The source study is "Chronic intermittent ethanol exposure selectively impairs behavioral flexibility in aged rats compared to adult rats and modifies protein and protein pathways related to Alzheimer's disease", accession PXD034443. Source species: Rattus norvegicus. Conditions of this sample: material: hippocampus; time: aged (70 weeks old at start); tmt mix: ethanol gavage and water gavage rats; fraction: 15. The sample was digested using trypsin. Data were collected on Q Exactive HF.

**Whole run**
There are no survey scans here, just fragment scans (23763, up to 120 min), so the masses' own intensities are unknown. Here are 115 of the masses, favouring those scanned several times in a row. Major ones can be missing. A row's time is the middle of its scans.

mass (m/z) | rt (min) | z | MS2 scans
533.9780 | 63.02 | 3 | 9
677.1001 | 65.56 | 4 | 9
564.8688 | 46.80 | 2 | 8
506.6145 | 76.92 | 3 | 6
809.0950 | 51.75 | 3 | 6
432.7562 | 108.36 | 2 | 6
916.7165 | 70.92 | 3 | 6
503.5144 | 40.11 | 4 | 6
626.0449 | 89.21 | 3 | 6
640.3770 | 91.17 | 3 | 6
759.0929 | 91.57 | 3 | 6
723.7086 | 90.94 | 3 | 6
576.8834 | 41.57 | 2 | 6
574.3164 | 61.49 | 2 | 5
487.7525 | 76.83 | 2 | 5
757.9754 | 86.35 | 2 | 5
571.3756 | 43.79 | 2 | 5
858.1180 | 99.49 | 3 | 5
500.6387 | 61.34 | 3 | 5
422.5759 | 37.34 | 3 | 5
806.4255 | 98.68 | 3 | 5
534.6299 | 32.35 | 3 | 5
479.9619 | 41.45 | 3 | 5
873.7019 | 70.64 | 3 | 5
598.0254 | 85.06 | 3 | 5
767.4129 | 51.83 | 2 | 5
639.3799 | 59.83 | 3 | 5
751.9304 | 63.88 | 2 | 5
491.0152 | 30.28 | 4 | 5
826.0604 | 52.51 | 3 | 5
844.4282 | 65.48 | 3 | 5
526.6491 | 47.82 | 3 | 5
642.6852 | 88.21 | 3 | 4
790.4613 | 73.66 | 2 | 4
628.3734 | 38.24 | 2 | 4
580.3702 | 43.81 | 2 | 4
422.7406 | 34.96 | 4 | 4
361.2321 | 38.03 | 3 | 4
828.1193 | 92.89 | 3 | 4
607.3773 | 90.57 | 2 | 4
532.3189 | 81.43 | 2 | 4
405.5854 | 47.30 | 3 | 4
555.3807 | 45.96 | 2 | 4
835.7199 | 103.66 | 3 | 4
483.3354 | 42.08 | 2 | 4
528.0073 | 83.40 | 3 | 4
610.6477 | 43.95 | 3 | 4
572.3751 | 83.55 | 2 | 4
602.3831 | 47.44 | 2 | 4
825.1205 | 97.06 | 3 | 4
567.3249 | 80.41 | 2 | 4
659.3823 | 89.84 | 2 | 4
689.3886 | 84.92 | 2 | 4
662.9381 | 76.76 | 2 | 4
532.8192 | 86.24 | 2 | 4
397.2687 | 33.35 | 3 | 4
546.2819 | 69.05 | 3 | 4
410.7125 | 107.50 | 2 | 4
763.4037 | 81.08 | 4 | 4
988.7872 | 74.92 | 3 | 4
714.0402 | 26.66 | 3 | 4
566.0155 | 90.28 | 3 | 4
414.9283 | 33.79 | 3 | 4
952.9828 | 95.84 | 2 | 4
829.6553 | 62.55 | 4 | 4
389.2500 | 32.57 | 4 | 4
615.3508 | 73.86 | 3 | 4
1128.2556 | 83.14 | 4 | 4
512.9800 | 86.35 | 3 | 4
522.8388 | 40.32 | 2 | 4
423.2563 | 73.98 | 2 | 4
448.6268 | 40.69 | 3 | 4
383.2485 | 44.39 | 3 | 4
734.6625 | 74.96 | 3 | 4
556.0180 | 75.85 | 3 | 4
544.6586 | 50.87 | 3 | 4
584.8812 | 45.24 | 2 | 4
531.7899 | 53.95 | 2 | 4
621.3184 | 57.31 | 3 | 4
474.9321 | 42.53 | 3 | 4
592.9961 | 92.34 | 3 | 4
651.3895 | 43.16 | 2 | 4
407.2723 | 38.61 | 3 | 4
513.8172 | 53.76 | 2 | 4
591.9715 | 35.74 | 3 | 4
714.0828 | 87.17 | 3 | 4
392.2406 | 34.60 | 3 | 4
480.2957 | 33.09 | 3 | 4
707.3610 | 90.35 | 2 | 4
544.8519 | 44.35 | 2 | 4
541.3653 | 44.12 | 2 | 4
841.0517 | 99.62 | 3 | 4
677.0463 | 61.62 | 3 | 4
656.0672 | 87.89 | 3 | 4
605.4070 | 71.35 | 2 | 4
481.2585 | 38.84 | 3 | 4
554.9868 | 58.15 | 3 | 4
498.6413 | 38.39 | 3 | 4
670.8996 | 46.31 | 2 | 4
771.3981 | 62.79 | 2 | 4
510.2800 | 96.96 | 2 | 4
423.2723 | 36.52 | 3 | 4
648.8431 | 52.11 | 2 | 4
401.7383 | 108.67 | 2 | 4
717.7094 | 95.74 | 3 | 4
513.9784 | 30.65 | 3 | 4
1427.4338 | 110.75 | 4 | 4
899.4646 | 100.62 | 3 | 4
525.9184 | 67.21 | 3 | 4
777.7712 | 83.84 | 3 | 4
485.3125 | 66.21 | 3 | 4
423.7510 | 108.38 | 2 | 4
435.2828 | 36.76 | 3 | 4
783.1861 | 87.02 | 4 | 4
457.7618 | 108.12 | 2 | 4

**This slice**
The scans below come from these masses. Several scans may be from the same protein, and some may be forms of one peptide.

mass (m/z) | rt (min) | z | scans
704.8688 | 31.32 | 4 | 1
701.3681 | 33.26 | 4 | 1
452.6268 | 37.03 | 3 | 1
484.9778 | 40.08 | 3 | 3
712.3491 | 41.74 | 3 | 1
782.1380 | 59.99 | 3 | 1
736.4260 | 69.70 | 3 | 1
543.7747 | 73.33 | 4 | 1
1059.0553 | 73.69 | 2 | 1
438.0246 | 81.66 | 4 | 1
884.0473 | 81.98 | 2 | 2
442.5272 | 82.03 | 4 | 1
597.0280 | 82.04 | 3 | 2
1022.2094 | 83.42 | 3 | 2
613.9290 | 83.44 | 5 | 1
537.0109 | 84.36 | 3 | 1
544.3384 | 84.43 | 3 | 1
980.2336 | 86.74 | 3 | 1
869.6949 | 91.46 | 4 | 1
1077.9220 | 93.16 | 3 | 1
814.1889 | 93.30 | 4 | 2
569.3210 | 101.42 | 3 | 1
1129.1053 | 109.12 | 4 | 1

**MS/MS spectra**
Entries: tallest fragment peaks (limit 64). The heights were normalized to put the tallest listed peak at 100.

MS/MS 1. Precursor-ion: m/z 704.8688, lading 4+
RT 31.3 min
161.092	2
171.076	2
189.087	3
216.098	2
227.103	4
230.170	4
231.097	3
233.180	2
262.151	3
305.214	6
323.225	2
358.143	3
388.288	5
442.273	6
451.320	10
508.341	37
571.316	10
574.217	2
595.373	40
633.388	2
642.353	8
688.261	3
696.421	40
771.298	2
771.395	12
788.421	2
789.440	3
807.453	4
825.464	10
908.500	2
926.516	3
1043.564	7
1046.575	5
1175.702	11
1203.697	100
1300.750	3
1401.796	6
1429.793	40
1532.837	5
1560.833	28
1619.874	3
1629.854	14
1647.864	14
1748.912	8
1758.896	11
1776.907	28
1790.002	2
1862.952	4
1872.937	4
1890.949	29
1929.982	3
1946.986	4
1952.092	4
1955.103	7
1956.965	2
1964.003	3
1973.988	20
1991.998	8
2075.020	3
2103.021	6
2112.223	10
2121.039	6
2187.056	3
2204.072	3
Best candidate: [TMTpro]-HEAEK[TMTpro]PEMSENTETSGK[TMTpro]
How sure: 0.99
From: LIM domain and actin-binding protein 1 (Lima1, F1LR10)
Ion assignments: internal TS-CO at 161.092; internal TS-H2O at 171.076; internal TS at 189.087; internal NT at 216.098; internal PE at 227.103; internal TE at 231.097; whole tag at 305.214; internal PEM at 358.143; b1 at 442.273; y1 at 451.320; y2 at 508.341; b2 at 571.316; internal PEMSE at 574.217; y3 at 595.373; internal AEK[TMTpro] at 633.388; b3 at 642.353; internal PEMSEN at 688.261; y4 at 696.421; b4 at 771.395; y5-H2O at 807.453; y5 at 825.464; y6-H2O at 908.500; y6 at 926.516; a5 at 1175.702; b5 at 1203.697; b6 at 1300.750; a7 at 1401.796; b7 at 1429.793; a8 at 1532.837; b8 at 1560.833; a9 at 1619.874; b9-H2O at 1629.854; b9 at 1647.864; a10 at 1748.912; b10-H2O at 1758.896; b10 at 1776.907; a11 at 1862.952; b11-H2O at 1872.937; b11 at 1890.949; a12 at 1964.003; b12-H2O at 1973.988; b12 at 1991.998; b13-H2O at 2103.021; b13 at 2121.039; b14-H2O at 2204.072

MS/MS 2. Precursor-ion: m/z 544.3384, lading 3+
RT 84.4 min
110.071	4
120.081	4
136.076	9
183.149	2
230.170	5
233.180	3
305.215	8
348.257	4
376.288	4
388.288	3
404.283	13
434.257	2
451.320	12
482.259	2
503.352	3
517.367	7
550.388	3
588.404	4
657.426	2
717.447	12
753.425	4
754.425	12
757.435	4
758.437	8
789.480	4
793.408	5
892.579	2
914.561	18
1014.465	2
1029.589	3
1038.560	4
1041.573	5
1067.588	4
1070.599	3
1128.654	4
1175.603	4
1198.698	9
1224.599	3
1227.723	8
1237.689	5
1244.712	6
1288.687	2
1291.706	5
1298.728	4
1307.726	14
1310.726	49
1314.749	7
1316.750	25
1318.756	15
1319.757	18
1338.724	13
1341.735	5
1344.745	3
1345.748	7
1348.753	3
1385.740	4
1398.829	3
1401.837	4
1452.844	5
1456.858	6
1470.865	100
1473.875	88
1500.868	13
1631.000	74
Best candidate: [TMTpro]-VVVDALSGLK[TMTpro] with a sodium ion in place of a proton (+21.982 Da) (unlocalised)
How sure: 0.40
From: Creatine kinase U-type, mitochondrial (Ckmt1, P25809), if the peptide is right
Ion assignments: whole tag at 305.215; a1 at 376.288; b1 at 404.283; y1 at 451.320; b2 at 503.352; y6 at 892.579; y7 at 1029.589; y8 at 1128.654; y9 at 1227.723; precursor at 1631.000

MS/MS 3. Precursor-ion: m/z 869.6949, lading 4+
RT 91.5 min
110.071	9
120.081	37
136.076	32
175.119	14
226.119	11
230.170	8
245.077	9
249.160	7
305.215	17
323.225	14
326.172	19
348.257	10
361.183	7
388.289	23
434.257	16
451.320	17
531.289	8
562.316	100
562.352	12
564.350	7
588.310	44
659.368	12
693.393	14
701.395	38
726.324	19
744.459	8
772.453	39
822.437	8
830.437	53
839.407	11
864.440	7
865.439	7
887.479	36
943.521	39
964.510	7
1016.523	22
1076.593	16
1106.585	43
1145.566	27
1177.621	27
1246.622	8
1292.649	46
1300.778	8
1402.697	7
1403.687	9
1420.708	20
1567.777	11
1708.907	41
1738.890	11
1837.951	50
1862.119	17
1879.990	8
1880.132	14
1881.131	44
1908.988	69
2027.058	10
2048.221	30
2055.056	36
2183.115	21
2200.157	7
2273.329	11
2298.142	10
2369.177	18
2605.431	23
Best candidate: [TMTpro]-EQPLDEEMK[TMTpro]EAFQN[Deamidated]AYLELGGLGER
How sure: 0.98
From: Sodium/potassium-transporting ATPase subunit alpha-3 (Atp1a3, P06687)
Ion assignments: immonium F at 120.081; immonium Y at 136.076; y1 at 175.119; internal QP at 226.119; internal DE at 245.077; whole tag at 305.215; internal PLD at 326.172; y3 at 361.183; b1 at 434.257; y5 at 531.289; b2 at 562.316; internal K[TMTpro]E at 562.352; internal MK[TMTpro] at 564.350; y6 at 588.310; b3 at 659.368; internal EMK[TMTpro] at 693.393; y7 at 701.395; a4 at 744.459; b4 at 772.453; internal EEMK[TMTpro] at 822.437; y8 at 830.437; precursor-NH3(4+) at 865.439; b5 at 887.479; y9 at 943.521; b6 at 1016.523; y10 at 1106.585; b7 at 1145.566; y11 at 1177.621; y12 at 1292.649; y13-H2O at 1402.697; y13-NH3 at 1403.687; y13 at 1420.708; y14 at 1567.777; b9 at 1708.907; b10 at 1837.951; b11 at 1908.988; y17-NH3 at 2183.115; y17 at 2200.157

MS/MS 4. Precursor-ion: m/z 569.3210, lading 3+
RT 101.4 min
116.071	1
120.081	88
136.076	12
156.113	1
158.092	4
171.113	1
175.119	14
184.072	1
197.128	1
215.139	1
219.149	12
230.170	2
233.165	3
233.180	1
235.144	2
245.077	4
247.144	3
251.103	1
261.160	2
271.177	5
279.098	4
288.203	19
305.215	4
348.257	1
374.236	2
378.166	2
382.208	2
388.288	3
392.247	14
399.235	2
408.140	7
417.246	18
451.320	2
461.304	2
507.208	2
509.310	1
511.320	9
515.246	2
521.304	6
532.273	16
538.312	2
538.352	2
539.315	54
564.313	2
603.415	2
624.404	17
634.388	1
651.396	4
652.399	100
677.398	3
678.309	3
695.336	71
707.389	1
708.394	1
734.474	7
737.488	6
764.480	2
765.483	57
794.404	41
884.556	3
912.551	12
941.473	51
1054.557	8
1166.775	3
Best candidate: [TMTpro]-SFLIFVYDEIR
How sure: 0.99
From: Sodium/potassium-transporting ATPase subunit alpha-3 (Atp1a3, P06687)
Ion assignments: immonium F at 120.081; immonium Y at 136.076; y1-NH3 at 158.092; y1 at 175.119; internal FV-CO at 219.149; internal FL-CO at 233.165; internal DE at 245.077; internal FV at 247.144; internal YD-CO at 251.103; internal FL at 261.160; y2-NH3 at 271.177; internal YD at 279.098; y2 at 288.203; whole tag at 305.215; internal VYD at 378.166; b1 at 392.247; y3-H2O at 399.235; internal YDE at 408.140; y3 at 417.246; internal VYDE at 507.208; a2 at 511.320; y4-NH3 at 515.246; b2-H2O at 521.304; y4 at 532.273; b2 at 539.315; a3 at 624.404; b3-H2O at 634.388; b3 at 652.399; y5-NH3 at 678.309; y5 at 695.336; a4 at 737.488; b4 at 765.483; y6 at 794.404; a5 at 884.556; b5 at 912.551; y7 at 941.473; y8 at 1054.557

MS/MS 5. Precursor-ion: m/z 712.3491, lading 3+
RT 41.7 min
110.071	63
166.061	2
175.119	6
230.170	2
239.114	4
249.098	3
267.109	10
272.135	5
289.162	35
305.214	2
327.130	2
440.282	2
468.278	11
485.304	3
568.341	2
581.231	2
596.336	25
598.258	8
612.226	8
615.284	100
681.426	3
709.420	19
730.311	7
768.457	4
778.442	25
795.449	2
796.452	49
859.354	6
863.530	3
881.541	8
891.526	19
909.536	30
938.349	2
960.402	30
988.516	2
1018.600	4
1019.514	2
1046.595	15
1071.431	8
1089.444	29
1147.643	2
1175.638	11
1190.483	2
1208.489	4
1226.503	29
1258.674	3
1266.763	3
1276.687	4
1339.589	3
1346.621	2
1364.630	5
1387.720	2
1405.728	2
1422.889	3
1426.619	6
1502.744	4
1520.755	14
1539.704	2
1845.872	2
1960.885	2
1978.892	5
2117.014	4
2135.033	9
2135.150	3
Best candidate: [TMTpro]-YQLSIHETEDPNDNR
How sure: 0.99
From: Sodium/potassium-transporting ATPase subunit alpha-3 (Atp1a3, P06687)
Ion assignments: immonium H at 110.071; y1 at 175.119; internal HE-CO at 239.114; internal HE-H2O at 249.098; internal HE at 267.109; y2-NH3 at 272.135; y2 at 289.162; whole tag at 305.214; internal DPN at 327.130; a1 at 440.282; b1 at 468.278; a2 at 568.341; b2 at 596.336; y5-NH3 at 598.258; y5 at 615.284; a3 at 681.426; b3 at 709.420; y6 at 730.311; a4 at 768.457; b4-H2O at 778.442; b4 at 796.452; y7 at 859.354; a5 at 881.541; b5-H2O at 891.526; b5 at 909.536; y8 at 960.402; a6 at 1018.600; b6 at 1046.595; y9-H2O at 1071.431; y9 at 1089.444; a7 at 1147.643; b7 at 1175.638; y10-H2O at 1208.489; y10 at 1226.503; b8-H2O at 1258.674; b8 at 1276.687; y11 at 1339.589; b9-H2O at 1387.720; b9 at 1405.728; y12 at 1426.619; b10-H2O at 1502.744; b10 at 1520.755; y13 at 1539.704; precursor at 2135.033

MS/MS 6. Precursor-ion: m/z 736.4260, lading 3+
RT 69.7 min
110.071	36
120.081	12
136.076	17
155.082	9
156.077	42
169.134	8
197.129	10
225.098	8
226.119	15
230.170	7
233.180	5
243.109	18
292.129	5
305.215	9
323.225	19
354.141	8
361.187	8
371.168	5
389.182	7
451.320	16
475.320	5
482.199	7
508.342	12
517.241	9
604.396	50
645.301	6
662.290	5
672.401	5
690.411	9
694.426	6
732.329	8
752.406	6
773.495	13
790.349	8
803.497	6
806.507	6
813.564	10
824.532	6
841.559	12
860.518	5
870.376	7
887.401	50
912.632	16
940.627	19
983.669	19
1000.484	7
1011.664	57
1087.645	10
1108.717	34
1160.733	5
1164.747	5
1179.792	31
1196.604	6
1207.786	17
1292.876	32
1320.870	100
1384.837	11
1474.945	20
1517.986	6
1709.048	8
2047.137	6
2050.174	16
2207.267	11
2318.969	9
Best candidate: [TMTpro]-RPGIIVAPVLPGAYQQSH
How sure: 0.99
From: Lasp-2 (Nebl, A6JM82)
Ion assignments: immonium H at 110.071; immonium Y at 136.076; internal PG at 155.082; y1 at 156.077; internal PV-CO at 169.134; internal PV at 197.129; y2-H2O at 225.098; internal PGA at 226.119; y2 at 243.109; internal YQ at 292.129; whole tag at 305.215; y3-NH3 at 354.141; y3 at 371.168; internal PGAY at 389.182; y4-NH3 at 482.199; internal PGAYQ at 517.241; b9(2+) at 604.396; internal PGAYQQ at 645.301; y5 at 662.290; b13(2+) at 773.495; y7 at 790.349; a5 at 813.564; b5-NH3 at 824.532; b5 at 841.559; y8-NH3 at 870.376; y8 at 887.401; a6 at 912.632; b6 at 940.627; a7 at 983.669; y9 at 1000.484; b7 at 1011.664; b8 at 1108.717; a9 at 1179.792; y11 at 1196.604; b9 at 1207.786; a10 at 1292.876; b10 at 1320.870; b12 at 1474.945; b14 at 1709.048; precursor at 2207.267

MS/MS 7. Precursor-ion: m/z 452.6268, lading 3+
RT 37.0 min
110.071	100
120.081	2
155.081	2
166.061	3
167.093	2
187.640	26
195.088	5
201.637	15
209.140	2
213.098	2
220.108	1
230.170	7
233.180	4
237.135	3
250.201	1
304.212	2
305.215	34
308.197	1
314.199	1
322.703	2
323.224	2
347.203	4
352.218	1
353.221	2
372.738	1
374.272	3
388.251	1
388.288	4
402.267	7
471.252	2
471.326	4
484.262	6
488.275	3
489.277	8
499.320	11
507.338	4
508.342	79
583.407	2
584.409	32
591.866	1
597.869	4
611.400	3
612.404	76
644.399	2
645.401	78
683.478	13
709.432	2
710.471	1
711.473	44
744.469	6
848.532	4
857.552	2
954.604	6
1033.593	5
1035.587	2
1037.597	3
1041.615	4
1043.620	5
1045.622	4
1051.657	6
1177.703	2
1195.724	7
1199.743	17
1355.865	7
Best candidate: [TMTpro]-PPLVHGK[TMTpro]
How sure: 0.98
From: Creatine kinase U-type, mitochondrial (Ckmt1, P25809)
Ion assignments: immonium H at 110.071; internal HG-CO at 167.093; internal HG at 195.088; internal VH-CO at 209.140; internal VH at 237.135; whole tag at 305.215; y4(2+) at 372.738; a1 at 374.272; b1 at 402.267; a2 at 471.326; b2 at 499.320; y2 at 508.342; a3 at 584.409; b3 at 612.404; y3 at 645.401; a4 at 683.478; b4 at 711.473; y4 at 744.469; b5 at 848.532; y5 at 857.552; y6 at 954.604; precursor at 1355.865

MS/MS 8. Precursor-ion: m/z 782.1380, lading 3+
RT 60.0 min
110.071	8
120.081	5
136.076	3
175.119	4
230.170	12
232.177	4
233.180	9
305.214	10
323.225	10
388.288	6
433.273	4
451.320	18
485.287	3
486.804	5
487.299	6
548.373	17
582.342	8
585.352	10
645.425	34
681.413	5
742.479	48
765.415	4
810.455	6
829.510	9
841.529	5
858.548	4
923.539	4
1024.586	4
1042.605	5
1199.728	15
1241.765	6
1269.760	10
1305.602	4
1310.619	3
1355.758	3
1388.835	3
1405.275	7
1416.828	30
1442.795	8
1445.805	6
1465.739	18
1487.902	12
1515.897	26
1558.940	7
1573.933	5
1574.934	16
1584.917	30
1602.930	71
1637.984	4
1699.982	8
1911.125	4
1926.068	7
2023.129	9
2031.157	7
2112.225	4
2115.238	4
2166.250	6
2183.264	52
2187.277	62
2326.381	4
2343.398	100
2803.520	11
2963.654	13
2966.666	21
Best candidate: [TMTpro]-QVAVRPQSVFVSPPPK[TMTpro]
How sure: 0.99
From: SH3 and PX domains 2A (Sh3pxd2a, A0ABK0LP68)
Ion assignments: immonium F at 120.081; whole tag at 305.214; b1 at 433.273; y1 at 451.320; y2 at 548.373; y3 at 645.425; y4 at 742.479; y5 at 829.510; b5-NH3 at 841.529; b5 at 858.548; a9 at 1241.765; b9 at 1269.760; a10 at 1388.835; b10 at 1416.828; a11 at 1487.902; b11 at 1515.897; a12 at 1574.934; b12-H2O at 1584.917; b12 at 1602.930; b13 at 1699.982

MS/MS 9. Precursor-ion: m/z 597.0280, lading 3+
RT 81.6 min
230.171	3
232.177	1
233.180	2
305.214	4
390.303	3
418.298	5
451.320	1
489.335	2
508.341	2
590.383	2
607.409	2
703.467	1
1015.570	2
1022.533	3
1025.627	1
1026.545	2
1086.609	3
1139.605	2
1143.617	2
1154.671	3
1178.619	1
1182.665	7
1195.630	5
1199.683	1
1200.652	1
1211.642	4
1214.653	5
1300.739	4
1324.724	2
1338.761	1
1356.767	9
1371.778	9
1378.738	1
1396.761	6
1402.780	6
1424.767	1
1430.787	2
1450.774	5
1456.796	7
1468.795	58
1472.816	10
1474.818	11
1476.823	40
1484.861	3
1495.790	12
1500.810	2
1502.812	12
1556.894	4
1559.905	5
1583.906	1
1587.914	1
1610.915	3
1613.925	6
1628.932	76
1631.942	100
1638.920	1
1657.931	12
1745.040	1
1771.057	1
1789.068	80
Best candidate: [TMTpro]-IATLASGLEVGK[TMTpro] with a sodium ion in place of a proton (+21.982 Da) (unlocalised)
How sure: 0.40
From: Sodium/potassium-transporting ATPase subunit alpha-3 (Atp1a3, P06687), if the peptide is right
Ion assignments: whole tag at 305.214; a1 at 390.303; b1 at 418.298; y1 at 451.320; b2 at 489.335; y2 at 508.341; b3 at 590.383; y3 at 607.409; b4 at 703.467; y7 at 1015.570; y8 at 1086.609; a9 at 1154.671; b9 at 1182.665; y9 at 1199.683; y10 at 1300.739; b11 at 1338.761; y11 at 1371.778; precursor at 1789.068

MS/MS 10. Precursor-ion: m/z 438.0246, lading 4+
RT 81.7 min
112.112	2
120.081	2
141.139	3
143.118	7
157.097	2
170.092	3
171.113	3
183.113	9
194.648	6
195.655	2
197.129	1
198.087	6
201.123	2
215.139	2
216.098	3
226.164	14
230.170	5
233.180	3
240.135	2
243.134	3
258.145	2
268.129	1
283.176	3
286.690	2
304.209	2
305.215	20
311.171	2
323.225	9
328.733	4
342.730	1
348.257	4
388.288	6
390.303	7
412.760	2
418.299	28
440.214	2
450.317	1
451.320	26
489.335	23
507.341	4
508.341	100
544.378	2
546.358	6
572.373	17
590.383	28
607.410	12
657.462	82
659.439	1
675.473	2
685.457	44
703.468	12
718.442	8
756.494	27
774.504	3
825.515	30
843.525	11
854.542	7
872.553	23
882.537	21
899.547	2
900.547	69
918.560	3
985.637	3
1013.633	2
Best candidate: [TMTpro]-IAT[Dehydrated]LASGLEVGK[TMTpro]
How sure: 0.45
Other candidates: [TMTpro]-IATLAS[Dehydrated]GLEVGK[TMTpro], 0.40
Same sequence; the site is what is uncertain.
From: Sodium/potassium-transporting ATPase subunit alpha-3 (Atp1a3, P06687)
Ion assignments, assuming the first: internal GL-CO at 143.118; internal VG at 157.097; internal GL at 171.113; internal T[Dehydrated]L at 197.129; internal ASG-H2O at 198.087; internal LE-CO at 215.139; internal ASG at 216.098; y1(2+) at 226.164; internal SGL-H2O at 240.135; internal LE at 243.134; internal SGL at 258.145; y3(2+) at 304.209; whole tag at 305.215; a1 at 390.303; b1 at 418.299; y1 at 451.320; b2 at 489.335; y2 at 508.341; a3 at 544.378; b3 at 572.373; y3-NH3 at 590.383; y3 at 607.410; a4 at 657.462; b4 at 685.457; y4-H2O at 718.442; b5 at 756.494; b6-H2O at 825.515; b6 at 843.525; a7 at 872.553; b7-H2O at 882.537; b7 at 900.547; a8 at 985.637; b8 at 1013.633

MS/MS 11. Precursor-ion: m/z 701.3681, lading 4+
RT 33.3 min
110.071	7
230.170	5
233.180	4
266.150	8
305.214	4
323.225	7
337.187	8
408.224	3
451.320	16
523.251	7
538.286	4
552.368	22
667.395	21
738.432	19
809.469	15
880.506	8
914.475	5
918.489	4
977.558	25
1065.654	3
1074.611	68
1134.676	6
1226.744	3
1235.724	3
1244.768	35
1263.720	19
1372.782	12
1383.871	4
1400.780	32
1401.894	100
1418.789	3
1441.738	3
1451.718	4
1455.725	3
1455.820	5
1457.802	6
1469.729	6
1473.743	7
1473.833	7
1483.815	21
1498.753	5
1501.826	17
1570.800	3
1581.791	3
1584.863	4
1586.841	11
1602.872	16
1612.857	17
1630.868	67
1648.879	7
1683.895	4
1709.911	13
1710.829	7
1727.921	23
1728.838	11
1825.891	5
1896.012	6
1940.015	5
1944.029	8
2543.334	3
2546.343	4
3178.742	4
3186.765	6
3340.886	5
Best candidate: [TMTpro]-AQEK[TMTpro]S[Phospho]EHTEPPAAADTK[TMTpro]
How sure: 0.98
From: Na(+)/H(+) exchange regulatory cofactor NHE-RF1 (Nherf1, Q9JJ19)
Ion assignments: immonium H at 110.071; internal PPA at 266.150; whole tag at 305.214; internal PPAA at 337.187; internal PPAAA at 408.224; y1 at 451.320; internal PPAAAD at 523.251; y2 at 552.368; y3 at 667.395; y4 at 738.432; y5 at 809.469; y6 at 880.506; y7 at 977.558; b4 at 1065.654; y8 at 1074.611; b5-H3PO4 at 1134.676; b6-H3PO4 at 1263.720; b7-H3PO4 at 1400.780; b7 at 1498.753; b8-H3PO4 at 1501.826; y12 at 1570.800; b8-H2O at 1581.791; b9-H3PO4 at 1630.868; b9-H2O at 1710.829; b10-H3PO4 at 1727.921; b9 at 1728.838; b10 at 1825.891; b12-H3PO4 at 1896.012

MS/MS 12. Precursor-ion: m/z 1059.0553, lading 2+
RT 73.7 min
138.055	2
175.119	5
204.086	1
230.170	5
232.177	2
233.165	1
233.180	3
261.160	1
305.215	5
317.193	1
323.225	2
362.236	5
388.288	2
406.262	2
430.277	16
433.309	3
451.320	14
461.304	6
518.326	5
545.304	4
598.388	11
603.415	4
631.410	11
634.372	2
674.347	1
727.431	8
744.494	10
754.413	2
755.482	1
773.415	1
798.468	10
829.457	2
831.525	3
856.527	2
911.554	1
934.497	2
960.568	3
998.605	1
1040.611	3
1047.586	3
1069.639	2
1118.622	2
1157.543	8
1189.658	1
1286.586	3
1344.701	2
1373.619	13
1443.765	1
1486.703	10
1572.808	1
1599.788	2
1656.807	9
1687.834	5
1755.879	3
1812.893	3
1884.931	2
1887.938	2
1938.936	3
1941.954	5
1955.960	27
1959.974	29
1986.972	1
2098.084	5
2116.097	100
Best candidate: [TMTpro]-GVGIISEGN[Ammonia-loss]ETVEDIAAR
How sure: 0.70
From: Sodium/potassium-transporting ATPase subunit alpha-3 (Atp1a3, P06687) (or a close relative), if the peptide is right
Ion assignments: y1 at 175.119; whole tag at 305.215; y3 at 317.193; b1 at 362.236; y4 at 430.277; a2 at 433.309; b2 at 461.304; b3 at 518.326; y5 at 545.304; a4 at 603.415; b4 at 631.410; y6 at 674.347; b5 at 744.494; y7 at 773.415; b6 at 831.525; b7 at 960.568; y11 at 1157.543; y12 at 1286.586; b11 at 1344.701; y13 at 1373.619; b12 at 1443.765; y14 at 1486.703; b13 at 1572.808; y15 at 1599.788; y16 at 1656.807; b14 at 1687.834; y17 at 1755.879

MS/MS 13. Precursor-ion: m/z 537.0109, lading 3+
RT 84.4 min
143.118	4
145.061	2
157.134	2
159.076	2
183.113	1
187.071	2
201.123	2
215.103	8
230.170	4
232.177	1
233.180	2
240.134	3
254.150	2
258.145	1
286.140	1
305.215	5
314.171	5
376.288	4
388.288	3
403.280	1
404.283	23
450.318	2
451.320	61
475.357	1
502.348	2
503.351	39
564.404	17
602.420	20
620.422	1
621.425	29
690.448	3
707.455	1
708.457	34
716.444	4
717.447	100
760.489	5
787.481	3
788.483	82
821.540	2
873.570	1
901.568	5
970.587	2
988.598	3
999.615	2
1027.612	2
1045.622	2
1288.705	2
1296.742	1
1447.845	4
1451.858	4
Best candidate: [TMTpro]-VVVDALSGLK[TMTpro]
How sure: 0.99
From: Creatine kinase U-type, mitochondrial (Ckmt1, P25809)
Ion assignments: internal SG at 145.061; internal DA-CO at 159.076; internal LS-H2O at 183.113; internal DA at 187.071; internal LS at 201.123; internal VD at 215.103; internal LSG-H2O at 240.134; internal LSG at 258.145; internal VDA at 286.140; whole tag at 305.215; internal VVD at 314.171; a1 at 376.288; b1 at 404.283; y1 at 451.320; a2 at 475.357; b2 at 503.351; y2 at 564.404; b3 at 602.420; y3 at 621.425; y4-H2O at 690.448; y4 at 708.457; b4 at 717.447; a5 at 760.489; b5 at 788.483; y5 at 821.540; a6 at 873.570; b6 at 901.568; b7-H2O at 970.587; b7 at 988.598; b8-H2O at 1027.612; b8 at 1045.622

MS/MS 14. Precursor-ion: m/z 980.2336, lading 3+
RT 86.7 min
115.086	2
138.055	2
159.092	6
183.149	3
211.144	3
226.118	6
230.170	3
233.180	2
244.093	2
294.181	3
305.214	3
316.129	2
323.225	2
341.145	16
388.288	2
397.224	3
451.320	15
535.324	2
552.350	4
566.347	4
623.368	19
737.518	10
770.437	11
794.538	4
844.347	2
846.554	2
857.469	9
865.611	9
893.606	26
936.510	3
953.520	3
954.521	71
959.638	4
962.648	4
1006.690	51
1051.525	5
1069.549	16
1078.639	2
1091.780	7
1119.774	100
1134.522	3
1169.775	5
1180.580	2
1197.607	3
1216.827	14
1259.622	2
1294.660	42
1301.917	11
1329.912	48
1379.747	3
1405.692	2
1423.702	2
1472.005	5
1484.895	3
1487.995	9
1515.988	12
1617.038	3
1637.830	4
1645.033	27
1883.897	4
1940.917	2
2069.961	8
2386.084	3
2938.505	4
Best candidate: [TMTpro]-K[TMTpro]GVILPIWEPQDPSFGDK[TMTpro]
How sure: 0.99
From: Sodium/calcium exchanger 1 (Slc8a1, Q01728)
Ion assignments: immonium W at 159.092; internal LP-CO at 183.149; internal LP at 211.144; internal PQ at 226.118; internal QD at 244.093; whole tag at 305.214; internal WE at 316.129; internal PQD at 341.145; internal PIW at 397.224; y1 at 451.320; y2 at 566.347; y3 at 623.368; b1 at 737.518; y4 at 770.437; b2 at 794.538; y5 at 857.469; a3 at 865.611; b3 at 893.606; y6-H2O at 936.510; y6 at 954.521; b4 at 1006.690; y7 at 1069.549; a5 at 1091.780; b5 at 1119.774; y8-NH3 at 1180.580; y8 at 1197.607; b6 at 1216.827; y9 at 1294.660; a7 at 1301.917; b7 at 1329.912; y10-H2O at 1405.692; y10 at 1423.702; a8 at 1487.995; b8 at 1515.988; a9 at 1617.038; b9 at 1645.033

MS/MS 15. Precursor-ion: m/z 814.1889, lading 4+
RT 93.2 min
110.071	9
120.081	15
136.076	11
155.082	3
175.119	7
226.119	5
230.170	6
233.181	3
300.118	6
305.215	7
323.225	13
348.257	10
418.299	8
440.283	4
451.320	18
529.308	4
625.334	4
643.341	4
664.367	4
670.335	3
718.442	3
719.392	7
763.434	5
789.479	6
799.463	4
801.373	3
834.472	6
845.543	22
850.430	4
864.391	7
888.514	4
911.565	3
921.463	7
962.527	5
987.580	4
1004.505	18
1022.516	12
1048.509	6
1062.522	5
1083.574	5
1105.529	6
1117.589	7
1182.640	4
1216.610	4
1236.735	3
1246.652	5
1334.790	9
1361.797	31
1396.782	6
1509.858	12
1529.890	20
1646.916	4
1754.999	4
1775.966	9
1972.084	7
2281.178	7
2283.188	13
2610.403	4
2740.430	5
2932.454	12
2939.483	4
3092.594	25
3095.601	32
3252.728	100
Best candidate: [TMTpro]-LVVLDEELEGVSPDELK[TMTpro]DELPER + a sodium ion in place of a proton (+21.982 Da) (site open)
How sure: 0.40
From: Glia maturation factor beta (Gmfb, Q63228), if the peptide is right
Ion assignments: y1 at 175.119; whole tag at 305.215; b1 at 418.299; y5-H2O at 625.334; y5 at 643.341; b19 at 2740.430

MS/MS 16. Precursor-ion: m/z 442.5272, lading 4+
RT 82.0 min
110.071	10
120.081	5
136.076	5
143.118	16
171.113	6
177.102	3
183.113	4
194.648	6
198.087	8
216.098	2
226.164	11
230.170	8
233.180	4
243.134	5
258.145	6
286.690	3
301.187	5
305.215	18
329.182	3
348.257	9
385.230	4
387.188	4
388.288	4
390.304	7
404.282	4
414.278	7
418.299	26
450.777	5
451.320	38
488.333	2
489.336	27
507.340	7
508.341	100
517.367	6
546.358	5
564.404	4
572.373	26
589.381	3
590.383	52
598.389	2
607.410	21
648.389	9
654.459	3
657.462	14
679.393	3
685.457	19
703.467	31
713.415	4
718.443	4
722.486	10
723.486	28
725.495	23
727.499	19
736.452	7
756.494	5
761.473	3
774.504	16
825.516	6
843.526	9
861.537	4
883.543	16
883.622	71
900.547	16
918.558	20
Best candidate: [TMTpro]-IATLASGLEVGK[TMTpro]
How sure: 0.99
From: Sodium/potassium-transporting ATPase subunit alpha-3 (Atp1a3, P06687)
Ion assignments: internal GL-CO at 143.118; internal GL at 171.113; internal ASG-H2O at 198.087; internal ASG at 216.098; y1(2+) at 226.164; internal LE at 243.134; internal SGL at 258.145; whole tag at 305.215; internal LASG at 329.182; internal SGLE at 387.188; a1 at 390.304; b1 at 418.299; y1 at 451.320; b2 at 489.336; y2 at 508.341; b3-H2O at 572.373; b3 at 590.383; y3 at 607.410; b4-H2O at 685.457; b4 at 703.467; y4-H2O at 718.443; y4 at 736.452; b5-H2O at 756.494; b5 at 774.504; b6-H2O at 843.526; b6 at 861.537; b7-H2O at 900.547; b7 at 918.558

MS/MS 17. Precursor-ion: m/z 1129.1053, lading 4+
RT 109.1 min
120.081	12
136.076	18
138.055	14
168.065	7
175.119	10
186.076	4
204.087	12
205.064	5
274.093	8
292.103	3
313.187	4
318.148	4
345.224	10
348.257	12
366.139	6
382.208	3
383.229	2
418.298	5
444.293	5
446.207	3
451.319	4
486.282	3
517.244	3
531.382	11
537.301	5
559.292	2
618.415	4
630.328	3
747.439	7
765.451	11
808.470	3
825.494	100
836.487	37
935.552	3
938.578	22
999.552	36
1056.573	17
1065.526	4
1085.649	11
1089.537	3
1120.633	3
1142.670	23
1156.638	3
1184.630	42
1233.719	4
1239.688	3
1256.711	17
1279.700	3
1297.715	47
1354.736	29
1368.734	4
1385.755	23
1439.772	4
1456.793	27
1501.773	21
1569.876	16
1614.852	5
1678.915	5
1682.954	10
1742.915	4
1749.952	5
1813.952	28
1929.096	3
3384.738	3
Best candidate: [TMTpro]-LISM[Oxidation]AYGQIGM[Oxidation]IQALGGFFSYFVILAENGFLPGNLVGIR
How sure: 0.99
From: Sodium/potassium-transporting ATPase subunit alpha-3 (Atp1a3, P06687)
Ion assignments: immonium F at 120.081; immonium Y at 136.076; y1 at 175.119; internal GM[Oxidation] at 205.064; internal IQA at 313.187; internal IGM[Oxidation] at 318.148; y3 at 345.224; internal LPGN at 382.208; b1 at 418.298; y4 at 444.293; internal QIGM[Oxidation] at 446.207; b2 at 531.382; b3 at 618.415; b4-H2O at 747.439; b4 at 765.451; y8-NH3 at 808.470; y8 at 825.494; b5 at 836.487; b6-CH4SO at 935.552; y9 at 938.578; b6 at 999.552; b7 at 1056.573; y10 at 1085.649; b8-CH4SO at 1120.633; y11 at 1142.670; a8 at 1156.638; b8 at 1184.630; b9-CH4SO at 1233.719; y12-NH3 at 1239.688; y12 at 1256.711; b9-H2O at 1279.700; b9 at 1297.715; b10 at 1354.736; y13-NH3 at 1368.734; y13 at 1385.755; y14-NH3 at 1439.772; y14 at 1456.793; b11 at 1501.773; y15 at 1569.876; b12 at 1614.852; b13-CH4SO at 1678.915; y16 at 1682.954; b13 at 1742.915; b14-CH4SO at 1749.952; b14 at 1813.952; y18 at 1929.096

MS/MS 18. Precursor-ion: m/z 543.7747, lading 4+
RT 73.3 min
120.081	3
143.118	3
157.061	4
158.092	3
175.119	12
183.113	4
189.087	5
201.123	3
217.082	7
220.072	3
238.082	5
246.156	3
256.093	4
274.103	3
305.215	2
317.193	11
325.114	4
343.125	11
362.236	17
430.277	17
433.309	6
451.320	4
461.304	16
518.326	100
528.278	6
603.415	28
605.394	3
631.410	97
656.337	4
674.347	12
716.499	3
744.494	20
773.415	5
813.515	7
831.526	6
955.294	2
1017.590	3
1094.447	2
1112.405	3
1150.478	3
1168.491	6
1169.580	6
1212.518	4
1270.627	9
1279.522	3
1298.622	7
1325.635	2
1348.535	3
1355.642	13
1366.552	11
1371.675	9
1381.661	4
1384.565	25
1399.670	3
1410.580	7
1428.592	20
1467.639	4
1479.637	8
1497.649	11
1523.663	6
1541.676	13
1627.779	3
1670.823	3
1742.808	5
Best candidate: [TMTpro]-GVGIISEGNETVEDIAAR, carrying a calcium ion in place of two protons (+37.947 Da) at an undetermined site
How sure: 0.90
From: Sodium/potassium-transporting ATPase subunit alpha-3 (Atp1a3, P06687) (or a close relative)
Ion assignments: y1-NH3 at 158.092; y1 at 175.119; internal IS-H2O at 183.113; internal SE-CO at 189.087; internal IS at 201.123; internal SE at 217.082; y2 at 246.156; internal SEG-H2O at 256.093; internal SEG at 274.103; whole tag at 305.215; y3 at 317.193; b1 at 362.236; y4 at 430.277; a2 at 433.309; b2 at 461.304; b3 at 518.326; y5-NH3 at 528.278; a4 at 603.415; b4 at 631.410; y6-H2O at 656.337; y6 at 674.347; a5 at 716.499; b5 at 744.494; y7 at 773.415; b6-H2O at 813.515; b6 at 831.526; b8 at 1017.590; y11 at 1212.518; a10 at 1270.627; b10 at 1298.622; a11 at 1371.675; b11-H2O at 1381.661; b11 at 1399.670; y13-H2O at 1410.580; y13 at 1428.592; y14-H2O at 1523.663; y14 at 1541.676; b13 at 1627.779; b14 at 1742.808

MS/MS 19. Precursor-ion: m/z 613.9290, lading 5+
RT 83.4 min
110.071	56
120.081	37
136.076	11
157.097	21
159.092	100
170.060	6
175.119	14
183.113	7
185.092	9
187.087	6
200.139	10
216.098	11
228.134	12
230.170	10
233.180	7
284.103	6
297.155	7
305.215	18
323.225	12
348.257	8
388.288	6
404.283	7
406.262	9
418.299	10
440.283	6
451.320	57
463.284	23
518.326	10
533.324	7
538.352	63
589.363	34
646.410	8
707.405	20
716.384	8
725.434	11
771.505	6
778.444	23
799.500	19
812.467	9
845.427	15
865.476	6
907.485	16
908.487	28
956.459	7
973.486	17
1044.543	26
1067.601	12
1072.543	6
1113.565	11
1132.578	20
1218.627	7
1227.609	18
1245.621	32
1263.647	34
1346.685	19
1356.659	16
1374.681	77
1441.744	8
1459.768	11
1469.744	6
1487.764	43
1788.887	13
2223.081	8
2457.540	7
Best candidate: [TMTpro]-TGPFAEHSNQLWNISAVPSWSK[TMTpro] as its M+1 isotope
How sure: 0.85
From: Serine/threonine-protein phosphatase 2A activator (Ptpa, A0ABK0L0P6)
Ion assignments: immonium H at 110.071; immonium F at 120.081; internal PS-CO at 157.097; immonium W at 159.092; internal PS at 185.092; internal NI-CO at 200.139; internal NI at 228.134; whole tag at 305.215; b1 at 406.262; y1 at 451.320; b2 at 463.284; y2 at 538.352; b4 at 707.405; b5 at 778.444; b6 at 907.485; b6 13C at 908.487; b7 at 1044.543; b8-H2O at 1113.565; b9-H2O at 1227.609; b9 at 1245.621; b10-NH3 at 1356.659; b11-NH3 at 1469.744

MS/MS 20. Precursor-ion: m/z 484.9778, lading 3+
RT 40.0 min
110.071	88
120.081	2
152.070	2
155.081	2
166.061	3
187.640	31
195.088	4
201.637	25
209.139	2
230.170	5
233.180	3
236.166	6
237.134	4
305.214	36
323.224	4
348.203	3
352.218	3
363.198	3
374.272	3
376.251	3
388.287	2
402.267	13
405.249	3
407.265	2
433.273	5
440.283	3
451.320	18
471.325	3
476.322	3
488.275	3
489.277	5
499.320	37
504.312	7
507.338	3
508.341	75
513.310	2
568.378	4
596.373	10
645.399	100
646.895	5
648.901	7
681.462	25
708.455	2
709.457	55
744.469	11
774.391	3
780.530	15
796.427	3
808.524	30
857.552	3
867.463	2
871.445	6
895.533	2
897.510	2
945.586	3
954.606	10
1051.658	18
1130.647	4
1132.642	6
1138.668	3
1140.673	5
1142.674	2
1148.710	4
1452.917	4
Compared with scan 7, the neutral mass is about 97.05 Da heavier. Recurring here: that scan's b1, b2, y2, y3, y4, y5 and y6. Moved by the same mass: scan 7's b3 to 709.457 (b4 here), b4 to 808.524 (b5 here), b5 to 945.586 (b6 here).
Best candidate: [TMTpro]-PPPLVHGK[TMTpro]
How sure: 0.99
From: Creatine kinase U-type, mitochondrial (Ckmt1, P25809)
Ion assignments: immonium H at 110.071; internal HG at 195.088; internal VH-CO at 209.139; internal VH at 237.134; whole tag at 305.214; a1 at 374.272; b1 at 402.267; internal PPLV at 407.265; y1 at 451.320; a2 at 471.325; b2 at 499.320; y2 at 508.341; a3 at 568.378; b3 at 596.373; y3 at 645.399; a4 at 681.462; b4 at 709.457; y4 at 744.469; a5 at 780.530; b5 at 808.524; y5 at 857.552; b6 at 945.586; y6 at 954.606; y7 at 1051.658; precursor at 1452.917

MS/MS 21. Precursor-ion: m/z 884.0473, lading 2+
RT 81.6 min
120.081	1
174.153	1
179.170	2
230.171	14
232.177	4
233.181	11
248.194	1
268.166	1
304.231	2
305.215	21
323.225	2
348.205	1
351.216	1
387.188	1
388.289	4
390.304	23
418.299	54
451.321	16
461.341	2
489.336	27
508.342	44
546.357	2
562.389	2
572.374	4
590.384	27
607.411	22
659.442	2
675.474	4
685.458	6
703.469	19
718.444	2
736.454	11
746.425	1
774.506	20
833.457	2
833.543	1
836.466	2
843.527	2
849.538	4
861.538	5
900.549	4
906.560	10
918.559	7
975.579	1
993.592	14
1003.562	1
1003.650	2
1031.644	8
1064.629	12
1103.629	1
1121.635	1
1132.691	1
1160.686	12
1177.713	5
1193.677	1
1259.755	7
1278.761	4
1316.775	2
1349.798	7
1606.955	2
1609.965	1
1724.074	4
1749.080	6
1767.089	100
Same neutral mass as scan 16, in a different charge state and at about the same time. Recurring here: scan 16's b4, b5, b6, b7, y1, y2, y3 and y4.
Best candidate: [TMTpro]-IATLASGLEVGK[TMTpro]
How sure: 0.99
From: Sodium/potassium-transporting ATPase subunit alpha-3 (Atp1a3, P06687)
Ion assignments: whole tag at 305.215; internal SGLE at 387.188; a1 at 390.304; b1 at 418.299; y1 at 451.321; a2 at 461.341; b2 at 489.336; y2 at 508.342; a3 at 562.389; b3-H2O at 572.374; b3 at 590.384; y3 at 607.411; a4 at 675.474; b4-H2O at 685.458; b4 at 703.469; y4-H2O at 718.444; y4 at 736.454; b5 at 774.506; a6 at 833.543; b6-H2O at 843.527; y5 at 849.538; b6 at 861.538; b7-H2O at 900.549; y6 at 906.560; b7 at 918.559; y7-H2O at 975.579; y7 at 993.592; a8 at 1003.650; b8 at 1031.644; y8 at 1064.629; a9 at 1132.691; b9 at 1160.686; y9 at 1177.713; b10 at 1259.755; y10 at 1278.761; b11 at 1316.775; y11 at 1349.798; precursor at 1767.089

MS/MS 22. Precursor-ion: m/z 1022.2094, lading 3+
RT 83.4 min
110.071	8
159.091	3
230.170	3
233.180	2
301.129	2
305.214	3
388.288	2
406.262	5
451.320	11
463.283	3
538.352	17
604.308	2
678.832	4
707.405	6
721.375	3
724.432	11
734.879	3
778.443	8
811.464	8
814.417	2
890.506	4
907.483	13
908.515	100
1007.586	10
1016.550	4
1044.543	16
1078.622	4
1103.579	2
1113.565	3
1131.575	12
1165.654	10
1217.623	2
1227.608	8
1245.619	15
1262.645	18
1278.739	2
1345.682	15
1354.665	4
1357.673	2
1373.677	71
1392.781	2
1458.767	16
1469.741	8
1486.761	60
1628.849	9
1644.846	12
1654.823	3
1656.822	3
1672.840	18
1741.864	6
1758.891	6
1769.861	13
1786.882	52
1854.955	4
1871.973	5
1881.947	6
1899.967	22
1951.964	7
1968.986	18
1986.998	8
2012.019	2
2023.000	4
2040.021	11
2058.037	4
Best candidate: [TMTpro]-TGPFAEHSNQLWNISAVPSWSK[TMTpro]
How sure: 0.99
From: Serine/threonine-protein phosphatase 2A activator (Ptpa, A0ABK0L0P6)
Ion assignments: immonium H at 110.071; immonium W at 159.091; internal WN at 301.129; whole tag at 305.214; b1 at 406.262; y1 at 451.320; b2 at 463.283; y2 at 538.352; b10-NH3(2+) at 678.832; b4 at 707.405; y3 at 724.432; b11-H2O(2+) at 734.879; b5 at 778.443; y4 at 811.464; y5-H2O at 890.506; b6 at 907.483; y5 at 908.515; y6 at 1007.586; a7 at 1016.550; b7 at 1044.543; y7 at 1078.622; a8 at 1103.579; b8-H2O at 1113.565; b8 at 1131.575; y8 at 1165.654; a9 at 1217.623; b9-H2O at 1227.608; b9 at 1245.619; y9 at 1278.739; a10 at 1345.682; b10 at 1373.677; y10 at 1392.781; a11 at 1458.767; b11-NH3 at 1469.741; b11 at 1486.761; a12 at 1644.846; b12-H2O at 1654.823; b12 at 1672.840; a13 at 1758.891; b13-NH3 at 1769.861; b13 at 1786.882; a14 at 1871.973; b14-H2O at 1881.947; b14 at 1899.967; b15-H2O at 1968.986; b15 at 1986.998; b16-H2O at 2040.021; b16 at 2058.037

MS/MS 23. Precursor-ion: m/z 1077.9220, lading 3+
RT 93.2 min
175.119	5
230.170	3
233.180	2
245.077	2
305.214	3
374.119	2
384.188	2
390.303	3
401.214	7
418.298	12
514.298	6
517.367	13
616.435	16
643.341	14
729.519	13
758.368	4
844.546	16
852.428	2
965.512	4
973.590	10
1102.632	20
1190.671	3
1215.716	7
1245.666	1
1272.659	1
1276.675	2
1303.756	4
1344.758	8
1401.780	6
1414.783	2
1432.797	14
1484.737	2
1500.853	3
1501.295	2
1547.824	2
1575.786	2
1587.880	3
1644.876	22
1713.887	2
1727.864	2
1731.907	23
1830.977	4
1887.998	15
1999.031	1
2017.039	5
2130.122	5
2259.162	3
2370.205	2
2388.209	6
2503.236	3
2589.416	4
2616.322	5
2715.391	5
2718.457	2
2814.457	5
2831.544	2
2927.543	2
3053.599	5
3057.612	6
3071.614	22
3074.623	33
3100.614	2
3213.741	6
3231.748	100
Best candidate: [TMTpro]-LVVLDEELEGVSPDELK[TMTpro]DELPER
How sure: 0.99
From: Glia maturation factor beta (Gmfb, Q63228)
Ion assignments: y1 at 175.119; internal DE at 245.077; whole tag at 305.214; internal DEE at 374.119; y3-NH3 at 384.188; a1 at 390.303; y3 at 401.214; b1 at 418.298; y4 at 514.298; b2 at 517.367; b3 at 616.435; y5 at 643.341; b4 at 729.519; y6 at 758.368; b5 at 844.546; b6 at 973.590; b7 at 1102.632; y7 at 1190.671; b8 at 1215.716; y8 at 1303.756; b9 at 1344.758; b10 at 1401.780; y9-H2O at 1414.783; y9 at 1432.797; b11 at 1500.853; y10 at 1547.824; b12 at 1587.880; y11 at 1644.876; y12-H2O at 1713.887; y12 at 1731.907; y13 at 1830.977; y14 at 1887.998; y15-H2O at 1999.031; y15 at 2017.039; y16 at 2130.122; y17 at 2259.162; y18-H2O at 2370.205; y18 at 2388.209; y19 at 2503.236; b18 at 2589.416; y20 at 2616.322; y21 at 2715.391; b19 at 2718.457; y22 at 2814.457; b20 at 2831.544; b22 at 3057.612; precursor at 3231.748

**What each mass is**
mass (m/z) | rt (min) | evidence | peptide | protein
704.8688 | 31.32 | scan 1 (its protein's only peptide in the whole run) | [TMTpro]-HEAEK[TMTpro]PEMSENTETSGK[TMTpro] | Lima1 (rests on one peptide)
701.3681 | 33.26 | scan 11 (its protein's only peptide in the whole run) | [TMTpro]-AQEK[TMTpro]S[Phospho]EHTEPPAAADTK[TMTpro] | Nherf1 (rests on one peptide)
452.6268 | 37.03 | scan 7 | [TMTpro]-PPLVHGK[TMTpro] | Ckmt1
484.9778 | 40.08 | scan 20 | [TMTpro]-PPPLVHGK[TMTpro] | Ckmt1
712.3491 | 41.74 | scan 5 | [TMTpro]-YQLSIHETEDPNDNR | Atp1a3
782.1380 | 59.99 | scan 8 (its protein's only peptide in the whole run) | [TMTpro]-QVAVRPQSVFVSPPPK[TMTpro] | Sh3pxd2a (rests on one peptide)
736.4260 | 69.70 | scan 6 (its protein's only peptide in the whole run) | [TMTpro]-RPGIIVAPVLPGAYQQSH | Nebl (rests on one peptide)
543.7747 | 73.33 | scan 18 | [TMTpro]-GVGIISEGNETVEDIAAR, carrying a calcium ion in place of two protons (+37.947 Da) at an undetermined site | Atp1a3 (or a close relative)
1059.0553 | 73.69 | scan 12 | [TMTpro]-GVGIISEGN[Ammonia-loss]ETVEDIAAR (uncertain) | Atp1a3 (or a close relative), if the peptide is right
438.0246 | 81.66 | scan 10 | [TMTpro]-IAT[Dehydrated]LASGLEVGK[TMTpro] (site uncertain) | Atp1a3
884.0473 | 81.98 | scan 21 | [TMTpro]-IATLASGLEVGK[TMTpro] | Atp1a3
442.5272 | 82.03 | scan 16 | [TMTpro]-IATLASGLEVGK[TMTpro] | Atp1a3
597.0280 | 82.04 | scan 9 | [TMTpro]-IATLASGLEVGK[TMTpro], carrying a sodium ion in place of a proton (+21.982 Da) at an undetermined site (only a guess) | Atp1a3, if the peptide is right
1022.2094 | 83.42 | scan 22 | [TMTpro]-TGPFAEHSNQLWNISAVPSWSK[TMTpro] | Ptpa
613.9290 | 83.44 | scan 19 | [TMTpro]-TGPFAEHSNQLWNISAVPSWSK[TMTpro] as its M+1 isotope | Ptpa
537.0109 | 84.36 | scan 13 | [TMTpro]-VVVDALSGLK[TMTpro] | Ckmt1
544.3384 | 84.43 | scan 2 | [TMTpro]-VVVDALSGLK[TMTpro] with a sodium ion in place of a proton (+21.982 Da); the site is not settled (only a guess) | Ckmt1, if the peptide is right
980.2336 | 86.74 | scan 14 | [TMTpro]-K[TMTpro]GVILPIWEPQDPSFGDK[TMTpro] | Slc8a1
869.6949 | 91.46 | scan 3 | [TMTpro]-EQPLDEEMK[TMTpro]EAFQN[Deamidated]AYLELGGLGER | Atp1a3
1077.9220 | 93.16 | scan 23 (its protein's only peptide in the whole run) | [TMTpro]-LVVLDEELEGVSPDELK[TMTpro]DELPER | Gmfb (rests on one peptide)
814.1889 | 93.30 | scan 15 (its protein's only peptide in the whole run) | [TMTpro]-LVVLDEELEGVSPDELK[TMTpro]DELPER and a sodium ion in place of a proton (+21.982 Da), position not fixed by the fragments (only a guess) | Gmfb, if the peptide is right (rests on one peptide)
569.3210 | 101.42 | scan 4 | [TMTpro]-SFLIFVYDEIR | Atp1a3
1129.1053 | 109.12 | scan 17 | [TMTpro]-LISM[Oxidation]AYGQIGM[Oxidation]IQALGGFFSYFVILAENGFLPGNLVGIR | Atp1a3

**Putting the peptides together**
- Scans 3, 4, 5, 10, 16, 17, 18 and 21: 6 peptides of Sodium/potassium-transporting ATPase subunit alpha-3 (Atp1a3, P06687). These scans cover residues 260-271, 478-492, 517-541, 620-637, 839-877 and 985-995 of its 1013 residues. 1 of the peptides could also come from a close relative. Scans 9 and 12 may belong here too.
- Scans 7, 13 and 20: 3 peptides of Creatine kinase U-type, mitochondrial (Ckmt1, P25809). These scans cover residues 191-200 and 410-417 of its 418 residues. Scan 2 may belong here too.